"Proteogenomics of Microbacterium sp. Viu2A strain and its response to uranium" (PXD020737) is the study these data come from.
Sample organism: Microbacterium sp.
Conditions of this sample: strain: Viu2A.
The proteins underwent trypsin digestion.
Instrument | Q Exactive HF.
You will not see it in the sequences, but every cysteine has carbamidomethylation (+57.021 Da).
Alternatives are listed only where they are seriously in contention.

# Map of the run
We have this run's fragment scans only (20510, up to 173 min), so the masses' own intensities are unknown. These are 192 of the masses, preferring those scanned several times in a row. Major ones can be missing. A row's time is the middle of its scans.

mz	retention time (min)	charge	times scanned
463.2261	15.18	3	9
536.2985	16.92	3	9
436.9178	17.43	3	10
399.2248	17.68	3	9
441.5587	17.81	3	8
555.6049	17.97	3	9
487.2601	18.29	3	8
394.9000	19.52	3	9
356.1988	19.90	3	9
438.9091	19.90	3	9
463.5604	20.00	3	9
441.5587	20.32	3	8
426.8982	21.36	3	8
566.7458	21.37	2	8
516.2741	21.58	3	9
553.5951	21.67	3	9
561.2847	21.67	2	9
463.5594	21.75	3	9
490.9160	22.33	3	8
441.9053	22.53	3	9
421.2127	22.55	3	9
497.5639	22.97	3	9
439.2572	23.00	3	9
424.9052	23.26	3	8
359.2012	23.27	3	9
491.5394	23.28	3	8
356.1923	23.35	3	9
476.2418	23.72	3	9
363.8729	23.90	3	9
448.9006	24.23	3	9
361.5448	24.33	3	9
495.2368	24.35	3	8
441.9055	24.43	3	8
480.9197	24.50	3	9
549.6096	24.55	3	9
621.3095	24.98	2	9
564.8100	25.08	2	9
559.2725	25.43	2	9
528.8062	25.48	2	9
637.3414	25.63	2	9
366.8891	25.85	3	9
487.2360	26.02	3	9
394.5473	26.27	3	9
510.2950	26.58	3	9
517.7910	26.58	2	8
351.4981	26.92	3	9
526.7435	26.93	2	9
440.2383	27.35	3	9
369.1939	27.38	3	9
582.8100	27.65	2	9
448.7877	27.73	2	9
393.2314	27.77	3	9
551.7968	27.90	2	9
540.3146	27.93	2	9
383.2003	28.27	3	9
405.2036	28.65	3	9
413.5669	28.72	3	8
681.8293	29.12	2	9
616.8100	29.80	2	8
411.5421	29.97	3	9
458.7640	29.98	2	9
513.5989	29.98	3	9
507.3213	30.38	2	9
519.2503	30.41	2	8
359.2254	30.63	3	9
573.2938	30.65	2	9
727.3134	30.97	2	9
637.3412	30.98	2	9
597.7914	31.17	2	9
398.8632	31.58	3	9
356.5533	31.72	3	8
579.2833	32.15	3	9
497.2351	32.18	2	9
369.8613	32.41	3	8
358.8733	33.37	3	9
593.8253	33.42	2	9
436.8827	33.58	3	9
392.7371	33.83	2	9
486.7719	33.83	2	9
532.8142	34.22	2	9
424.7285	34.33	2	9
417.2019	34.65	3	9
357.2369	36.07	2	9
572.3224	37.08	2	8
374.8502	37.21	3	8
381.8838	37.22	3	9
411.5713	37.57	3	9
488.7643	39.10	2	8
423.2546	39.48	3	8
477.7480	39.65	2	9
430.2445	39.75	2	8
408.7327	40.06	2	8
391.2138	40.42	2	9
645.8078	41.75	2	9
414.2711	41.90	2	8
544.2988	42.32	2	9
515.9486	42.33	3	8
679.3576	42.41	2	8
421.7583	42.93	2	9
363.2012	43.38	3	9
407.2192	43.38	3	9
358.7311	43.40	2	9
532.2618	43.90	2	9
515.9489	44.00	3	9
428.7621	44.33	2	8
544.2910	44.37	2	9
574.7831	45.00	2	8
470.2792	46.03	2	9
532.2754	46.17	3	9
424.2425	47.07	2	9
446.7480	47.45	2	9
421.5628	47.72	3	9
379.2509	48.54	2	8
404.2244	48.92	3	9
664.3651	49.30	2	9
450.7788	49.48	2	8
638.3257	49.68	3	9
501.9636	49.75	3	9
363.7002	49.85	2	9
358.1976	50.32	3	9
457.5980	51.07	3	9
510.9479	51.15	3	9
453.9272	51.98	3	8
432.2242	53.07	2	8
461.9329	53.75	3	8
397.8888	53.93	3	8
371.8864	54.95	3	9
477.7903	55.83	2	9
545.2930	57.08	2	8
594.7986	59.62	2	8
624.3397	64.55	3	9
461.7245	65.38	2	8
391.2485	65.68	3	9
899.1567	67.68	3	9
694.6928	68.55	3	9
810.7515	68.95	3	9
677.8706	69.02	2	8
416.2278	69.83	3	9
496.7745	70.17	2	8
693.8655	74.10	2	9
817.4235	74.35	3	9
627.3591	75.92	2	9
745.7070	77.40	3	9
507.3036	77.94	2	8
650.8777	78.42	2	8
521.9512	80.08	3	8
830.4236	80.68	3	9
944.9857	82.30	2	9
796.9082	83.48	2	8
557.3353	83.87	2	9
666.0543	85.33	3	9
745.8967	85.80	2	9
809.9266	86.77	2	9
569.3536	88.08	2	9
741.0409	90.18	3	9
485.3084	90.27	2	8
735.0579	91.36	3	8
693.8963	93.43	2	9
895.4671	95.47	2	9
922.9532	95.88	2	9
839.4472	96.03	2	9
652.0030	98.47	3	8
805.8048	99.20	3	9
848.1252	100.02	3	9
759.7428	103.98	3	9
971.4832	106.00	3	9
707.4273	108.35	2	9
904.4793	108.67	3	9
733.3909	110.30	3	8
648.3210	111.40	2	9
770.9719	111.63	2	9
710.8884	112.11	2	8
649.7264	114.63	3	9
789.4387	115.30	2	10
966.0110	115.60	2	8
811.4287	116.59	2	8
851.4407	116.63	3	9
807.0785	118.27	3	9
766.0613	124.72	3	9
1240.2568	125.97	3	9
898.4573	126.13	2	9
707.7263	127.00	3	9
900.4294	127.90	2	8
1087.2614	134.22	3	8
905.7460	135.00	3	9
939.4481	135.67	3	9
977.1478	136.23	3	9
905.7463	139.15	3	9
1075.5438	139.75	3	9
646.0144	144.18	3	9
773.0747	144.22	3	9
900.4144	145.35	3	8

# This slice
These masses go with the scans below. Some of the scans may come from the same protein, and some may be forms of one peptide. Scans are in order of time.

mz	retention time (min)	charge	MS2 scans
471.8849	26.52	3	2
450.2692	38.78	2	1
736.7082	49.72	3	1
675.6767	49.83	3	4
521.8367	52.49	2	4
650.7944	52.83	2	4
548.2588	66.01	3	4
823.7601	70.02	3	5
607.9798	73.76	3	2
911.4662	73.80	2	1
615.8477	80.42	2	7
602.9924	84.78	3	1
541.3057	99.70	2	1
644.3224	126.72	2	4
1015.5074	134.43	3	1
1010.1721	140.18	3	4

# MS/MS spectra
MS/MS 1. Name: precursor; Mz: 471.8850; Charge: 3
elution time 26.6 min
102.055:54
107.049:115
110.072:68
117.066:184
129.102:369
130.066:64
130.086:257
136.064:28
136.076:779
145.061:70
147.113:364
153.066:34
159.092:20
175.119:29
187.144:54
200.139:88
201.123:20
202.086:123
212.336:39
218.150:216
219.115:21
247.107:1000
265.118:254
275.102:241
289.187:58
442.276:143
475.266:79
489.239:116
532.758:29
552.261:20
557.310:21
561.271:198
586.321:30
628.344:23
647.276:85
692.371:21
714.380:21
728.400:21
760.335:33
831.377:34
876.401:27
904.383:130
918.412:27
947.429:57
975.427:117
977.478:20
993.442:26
Interpreted peaks:
y1 147.11
y2 218.15
y3 289.19
y4 475.27
y9 977.48
y9 2+ 489.24
y10 2+ 532.76
y11 2+ 561.27
y1-H2O 129.10
y1-NH3 130.09
y2-H2O 200.14
y2-NH3 201.12
y11-H2O 2+ 552.26
b2-H2O 275.10
a1 102.06
a2 265.12
internal GS-CO 117.07
internal GS 145.06
immonium Y 136.08
immonium W 159.09
Peptide candidates:
  EYGSGSSRDWAAK - secure
From: Aconitate hydratase A (F6W70_08850, A0AAD3X587, Microbacterium maritypicum)

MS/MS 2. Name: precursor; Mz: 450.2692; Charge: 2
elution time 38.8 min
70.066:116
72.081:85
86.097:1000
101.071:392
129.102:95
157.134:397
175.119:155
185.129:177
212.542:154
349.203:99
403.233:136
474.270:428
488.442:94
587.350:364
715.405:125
Interpreted peaks:
y1 175.12
y3 403.23
y4 474.27
y5 587.35
y6 715.41
b2 185.13
y6-H2O 2+ 349.20
a2 157.13
immonium V 72.08
immonium L/I 86.10
immonium Q 101.07
Peptide candidates:
  LAQLAVER - secure
From: NH(3)-dependent NAD(+) synthetase (nadE, A0AAJ6APX8, Microbacterium maritypicum)

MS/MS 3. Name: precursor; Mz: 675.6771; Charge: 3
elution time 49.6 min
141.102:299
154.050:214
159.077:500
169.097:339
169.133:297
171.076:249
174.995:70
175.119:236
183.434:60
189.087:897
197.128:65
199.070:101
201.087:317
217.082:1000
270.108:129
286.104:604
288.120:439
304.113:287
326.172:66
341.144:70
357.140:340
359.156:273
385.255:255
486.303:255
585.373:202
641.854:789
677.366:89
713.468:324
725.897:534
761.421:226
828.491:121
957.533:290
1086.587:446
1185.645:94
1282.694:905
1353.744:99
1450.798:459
Interpreted peaks:
y1 175.12
y3 385.26
y4 486.30
y5 585.37
y6 713.47
y7 828.49
y8 957.53
y9 1086.59
y10 1185.65
y11 1282.69
y11 2+ 641.85
y12 1353.74
y12 2+ 677.37
y13 1450.80
y13 2+ 725.90
y14 2+ 761.42
b2 217.08
b3 304.11
b2-H2O 199.07
b3-H2O 286.10
b4-H2O 357.14
a2 189.09
internal AP-CO 141.10
internal SA 159.08
internal AP 169.10
internal PV-CO 169.13
internal PV 197.13
internal AE 201.09
internal ESA-H2O 270.11
internal ESA 288.12
internal PVE 326.17
internal SAEA 359.16
Peptide candidates:
  SESAEAPAPVEEDKVTPLR - secure
From: Multifunctional oxoglutarate decarboxylase/oxoglutarate dehydrogenase thiamine pyrophosphate-binding subunit/dihydrolipoyllysine-residue succinyltransferase subunit (F6W70_06085, A0AAD3ZZE2, Microbacterium maritypicum)

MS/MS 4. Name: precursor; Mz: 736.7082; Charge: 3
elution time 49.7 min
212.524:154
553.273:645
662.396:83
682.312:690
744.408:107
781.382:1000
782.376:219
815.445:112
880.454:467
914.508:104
Interpreted peaks:
y5 553.27
y6 682.31
y7 781.38
y8 880.45
b7 744.41
b8 815.45
b9 914.51
Peptide candidates:
  LKNAM[+15.9949]VAAVNDGQVVEGGYTR - probable
From: Aconitate hydratase A (F6W70_08850, A0AAD3X587, Microbacterium maritypicum)

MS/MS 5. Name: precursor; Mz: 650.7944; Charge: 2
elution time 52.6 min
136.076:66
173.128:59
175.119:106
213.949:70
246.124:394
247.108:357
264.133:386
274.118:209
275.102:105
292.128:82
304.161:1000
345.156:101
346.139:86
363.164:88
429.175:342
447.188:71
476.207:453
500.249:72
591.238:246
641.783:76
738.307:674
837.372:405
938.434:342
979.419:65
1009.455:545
Interpreted peaks:
y1 175.12
y2 304.16
y4 476.21
y5 591.24
y6 738.31
y7 837.37
y8 938.43
y9 1009.46
b2 292.13
b3 363.16
b2-H2O 274.12
b2-NH3 275.10
b3-H2O 345.16
b3-NH3 346.14
b4-NH3 447.19
b9-H2O 979.42
a2 264.13
precursor-H2O 2+ 641.78
immonium Y 136.08
Peptide candidates:
  QYATVFDGDER - secure
From: Aconitate hydratase A (F6W70_08850, A0AAD3X587, Microbacterium maritypicum)

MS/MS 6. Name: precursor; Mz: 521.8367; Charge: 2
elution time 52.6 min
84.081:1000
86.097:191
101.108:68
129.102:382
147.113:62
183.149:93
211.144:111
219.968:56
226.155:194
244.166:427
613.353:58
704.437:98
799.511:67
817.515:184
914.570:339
Interpreted peaks:
y1 147.11
y2 244.17
y6 704.44
y7 817.52
y8 914.57
b2 226.16
b7 799.51
y1-H2O 129.10
a1 101.11
internal PL-CO 183.15
internal PL 211.14
immonium K-NH3 84.08
immonium L/I 86.10
Peptide candidates:
  KPLIVFTPK - secure
From: Multifunctional oxoglutarate decarboxylase/oxoglutarate dehydrogenase thiamine pyrophosphate-binding subunit/dihydrolipoyllysine-residue succinyltransferase subunit (F6W70_06085, A0AAD3ZZE2, Microbacterium maritypicum)

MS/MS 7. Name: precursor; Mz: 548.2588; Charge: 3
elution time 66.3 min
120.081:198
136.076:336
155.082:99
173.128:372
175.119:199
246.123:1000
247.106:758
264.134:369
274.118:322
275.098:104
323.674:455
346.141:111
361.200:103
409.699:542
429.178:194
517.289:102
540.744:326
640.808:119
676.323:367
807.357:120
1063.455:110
Interpreted peaks:
y1 175.12
y2 361.20
y3 517.29
y4 2+ 323.67
y6 2+ 409.70
y8 2+ 540.74
y10 2+ 640.81
y11 2+ 676.32
y8-NH3 1063.46
b2-H2O 274.12
b2-NH3 275.10
b3-NH3 346.14
b7-H2O 807.36
a2 264.13
immonium F 120.08
immonium Y 136.08
Peptide candidates:
  QYATVFDGDERWR - secure
From: Aconitate hydratase A (F6W70_08850, A0AAD3X587, Microbacterium maritypicum)

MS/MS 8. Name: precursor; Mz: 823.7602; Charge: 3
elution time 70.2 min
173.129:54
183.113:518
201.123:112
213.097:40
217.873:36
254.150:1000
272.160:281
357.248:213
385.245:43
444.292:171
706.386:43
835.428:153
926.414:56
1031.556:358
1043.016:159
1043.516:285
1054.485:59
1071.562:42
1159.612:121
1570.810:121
Interpreted peaks:
y4 444.29
y6 706.39
y7 835.43
y9 1031.56
y10 1159.61
y14 1570.81
y19 2+ 1043.02
b2 201.12
b3 272.16
b4 385.25
b2-H2O 183.11
b3-H2O 254.15
a2 173.13
a4 357.25
y19 2+ M+1 1043.52
Peptide candidates:
  VTAIPSENSPEGKQPVEFDAVVR - probable
From: Aconitate hydratase A (F6W70_08850, A0AAD3X587, Microbacterium maritypicum)

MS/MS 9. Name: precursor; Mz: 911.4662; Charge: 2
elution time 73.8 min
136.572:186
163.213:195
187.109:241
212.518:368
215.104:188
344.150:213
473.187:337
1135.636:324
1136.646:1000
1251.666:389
Interpreted peaks:
y10 1135.64
b2 215.10
b3 344.15
b4 473.19
a2 187.11
Peptide candidates:
  DVEEVDPSSTLALYKR - probable
From: Glycoside hydrolase family 13 protein (F6W70_11525, A0AAD3ZY46, Microbacterium maritypicum)

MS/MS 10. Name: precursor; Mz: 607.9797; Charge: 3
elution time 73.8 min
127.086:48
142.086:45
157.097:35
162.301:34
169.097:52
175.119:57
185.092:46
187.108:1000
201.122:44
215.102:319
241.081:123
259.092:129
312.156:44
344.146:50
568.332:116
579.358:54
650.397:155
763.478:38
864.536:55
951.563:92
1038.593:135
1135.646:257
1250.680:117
The same neutral mass as scan 9, in a different charge state and at about the same time. Shared peaks include scan 9's b2, b3 and y10.
Interpreted peaks:
y1 175.12
y4 579.36
y5 650.40
y6 763.48
y7 864.54
y8 951.56
y9 1038.59
y10 1135.65
y10 2+ 568.33
y11 1250.68
b2 215.10
b3 344.15
a2 187.11
internal PS-CO 157.10
internal PS 185.09
internal EE-H2O 241.08
internal EE 259.09
internal VDP 312.16
Peptide candidates:
  DVEEVDPSSTLALYKR - secure
From: Glycoside hydrolase family 13 protein (F6W70_11525, A0AAD3ZY46, Microbacterium maritypicum)

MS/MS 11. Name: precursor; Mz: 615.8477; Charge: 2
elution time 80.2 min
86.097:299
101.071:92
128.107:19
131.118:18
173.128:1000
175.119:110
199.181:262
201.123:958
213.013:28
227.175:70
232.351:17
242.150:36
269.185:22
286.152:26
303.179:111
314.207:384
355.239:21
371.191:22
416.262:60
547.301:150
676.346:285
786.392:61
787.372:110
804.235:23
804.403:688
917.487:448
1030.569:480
Interpreted peaks:
y1 175.12
y2 303.18
y3 416.26
y4 547.30
y5 676.35
y6 804.40
y7 917.49
y8 1030.57
b2 201.12
b3 314.21
y2-NH3 286.15
y6-H2O 786.39
y6-NH3 787.37
a2 173.13
internal LI-CO 199.18
internal LI 227.18
internal IQ 242.15
internal IQE 371.19
immonium L/I 86.10
immonium Q 101.07
Peptide candidates:
  TVLIQEMIQR - secure
From: F0F1 ATP synthase subunit beta (atpD, A0ACD4B2A3, Microbacterium maritypicum)

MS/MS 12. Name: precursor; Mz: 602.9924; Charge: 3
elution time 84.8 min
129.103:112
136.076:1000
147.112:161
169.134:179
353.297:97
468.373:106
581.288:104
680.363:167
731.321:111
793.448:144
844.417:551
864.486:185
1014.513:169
Interpreted peaks:
y1 147.11
y5 581.29
y6 680.36
y7 793.45
y8 864.49
b8 844.42
b10 1014.51
y1-H2O 129.10
immonium Y 136.08
Peptide candidates:
  LTGRSEEAVALVEAYAK - probable
From: Aconitate hydratase A (F6W70_08850, A0AAD3X587, Microbacterium maritypicum)

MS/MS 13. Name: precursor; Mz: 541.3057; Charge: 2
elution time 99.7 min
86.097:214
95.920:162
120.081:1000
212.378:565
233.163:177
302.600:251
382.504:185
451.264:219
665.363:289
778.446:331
Interpreted peaks:
y3 451.26
y5 665.36
y6 778.45
immonium L/I 86.10
immonium F 120.08
Peptide candidates:
  VGFLVDYLR - probable
From: NH(3)-dependent NAD(+) synthetase (nadE, A0AAJ6APX8, Microbacterium maritypicum)

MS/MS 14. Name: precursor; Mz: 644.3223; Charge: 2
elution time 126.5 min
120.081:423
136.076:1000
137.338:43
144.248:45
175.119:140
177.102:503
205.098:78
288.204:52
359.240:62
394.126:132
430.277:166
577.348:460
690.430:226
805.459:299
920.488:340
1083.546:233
Interpreted peaks:
y1 175.12
y2 288.20
y3 359.24
y4 430.28
y5 577.35
y6 690.43
y7 805.46
y8 920.49
y9 1083.55
b2 205.10
a2 177.10
internal YDD 394.13
immonium F 120.08
immonium Y 136.08
Peptide candidates:
  GFYDDIFAALR - secure
From: Multifunctional oxoglutarate decarboxylase/oxoglutarate dehydrogenase thiamine pyrophosphate-binding subunit/dihydrolipoyllysine-residue succinyltransferase subunit (F6W70_06085, A0AAD3ZZE2, Microbacterium maritypicum)

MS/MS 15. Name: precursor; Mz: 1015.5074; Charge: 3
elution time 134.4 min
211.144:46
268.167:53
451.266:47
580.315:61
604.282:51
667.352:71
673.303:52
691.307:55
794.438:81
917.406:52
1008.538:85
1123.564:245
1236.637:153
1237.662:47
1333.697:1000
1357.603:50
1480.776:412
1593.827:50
Interpreted peaks:
y3 451.27
y4 580.32
y6 794.44
y8 1008.54
y9 1123.56
y10 1236.64
y11 1333.70
y11 2+ 667.35
y12 1480.78
y13 1593.83
b6 604.28
b7 691.31
b9 917.41
b3-H2O 268.17
b7-H2O 673.30
internal PI 211.14
Peptide candidates:
  ATIGNM[+15.9949]SPEFGSTAAIFPIDDVTLEYLR - probable
From: Aconitate hydratase A (F6W70_08850, A0AAD3X587, Microbacterium maritypicum)

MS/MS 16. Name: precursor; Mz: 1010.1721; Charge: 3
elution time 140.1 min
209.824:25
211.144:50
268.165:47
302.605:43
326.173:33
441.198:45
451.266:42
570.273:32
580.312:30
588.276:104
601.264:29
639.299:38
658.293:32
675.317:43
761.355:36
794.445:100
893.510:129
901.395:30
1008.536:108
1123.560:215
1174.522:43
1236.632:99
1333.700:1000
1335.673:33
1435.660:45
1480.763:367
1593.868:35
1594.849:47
Compared with scan 15, this peptide measures about 16.01 Da lighter. The peaks in common include scan 15's y3, y4, y6, y8, y9, y10, y11 and y12. Moved by the same mass: scan 15's b6 to 588.28, b7 to 675.32, b9 to 901.40.
Interpreted peaks:
y3 451.27
y4 580.31
y6 794.45
y7 893.51
y8 1008.54
y9 1123.56
y10 1236.63
y11 1333.70
y12 1480.76
y13 1593.87
b6 588.28
b7 675.32
b9 901.40
b15 1435.66
b3-H2O 268.17
b6-H2O 570.27
b7-NH3 658.29
b12-H2O 1174.52
internal PI 211.14
internal PID 326.17
internal PIDD 441.20
Peptide candidates:
  ATIGNMSPEFGSTAAIFPIDDVTLEYLR - probable
From: Aconitate hydratase A (F6W70_08850, A0AAD3X587, Microbacterium maritypicum)

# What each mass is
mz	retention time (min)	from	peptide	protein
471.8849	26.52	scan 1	EYGSGSSRDWAAK	Aconitate hydratase A (A0AAD3X587)
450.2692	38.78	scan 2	LAQLAVER	nadE
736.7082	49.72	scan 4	LKNAM[+15.9949]VAAVNDGQVVEGGYTR	Aconitate hydratase A (A0AAD3X587)
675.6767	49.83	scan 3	SESAEAPAPVEEDKVTPLR	Multifunctional oxoglutarate decarboxylase/oxoglutarate dehydrogenase thiamine pyrophosphate-binding subunit/dihydrolipoyllysine-residue succinyltransferase subunit (A0AAD3ZZE2)
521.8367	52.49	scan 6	KPLIVFTPK	Multifunctional oxoglutarate decarboxylase/oxoglutarate dehydrogenase thiamine pyrophosphate-binding subunit/dihydrolipoyllysine-residue succinyltransferase subunit (A0AAD3ZZE2)
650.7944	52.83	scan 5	QYATVFDGDER	Aconitate hydratase A (A0AAD3X587)
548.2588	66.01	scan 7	QYATVFDGDERWR	Aconitate hydratase A (A0AAD3X587)
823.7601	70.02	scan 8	VTAIPSENSPEGKQPVEFDAVVR	Aconitate hydratase A (A0AAD3X587)
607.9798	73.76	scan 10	DVEEVDPSSTLALYKR	Glycoside hydrolase family 13 protein (A0AAD3ZY46)
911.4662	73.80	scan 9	DVEEVDPSSTLALYKR	Glycoside hydrolase family 13 protein (A0AAD3ZY46)
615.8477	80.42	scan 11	TVLIQEMIQR	atpD
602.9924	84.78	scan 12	LTGRSEEAVALVEAYAK	Aconitate hydratase A (A0AAD3X587)
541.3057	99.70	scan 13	VGFLVDYLR	nadE
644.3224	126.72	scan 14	GFYDDIFAALR	Multifunctional oxoglutarate decarboxylase/oxoglutarate dehydrogenase thiamine pyrophosphate-binding subunit/dihydrolipoyllysine-residue succinyltransferase subunit (A0AAD3ZZE2)
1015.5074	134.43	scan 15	ATIGNM[+15.9949]SPEFGSTAAIFPIDDVTLEYLR	Aconitate hydratase A (A0AAD3X587)
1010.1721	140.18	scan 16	ATIGNMSPEFGSTAAIFPIDDVTLEYLR	Aconitate hydratase A (A0AAD3X587)

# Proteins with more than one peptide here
- Scans 1, 4, 5, 7, 8, 12, 15 and 16: 7 peptides of Aconitate hydratase A (F6W70_08850, A0AAD3X587, Microbacterium maritypicum). These scans cover residues 297-341, 647-659, 764-784, 817-829 and 898-920 of its 944 residues.
- Scans 2 and 13: 2 peptides of NH(3)-dependent NAD(+) synthetase (nadE, A0AAJ6APX8, Microbacterium maritypicum). These scans cover residues 27-35 and 58-65 of its 272 residues.
- Scans 3, 6 and 14: 3 peptides of Multifunctional oxoglutarate decarboxylase/oxoglutarate dehydrogenase thiamine pyrophosphate-binding subunit/dihydrolipoyllysine-residue succinyltransferase subunit (F6W70_06085, A0AAD3ZZE2, Microbacterium maritypicum). These scans cover residues 105-123, 355-365 and 1068-1076 of its 1228 residues.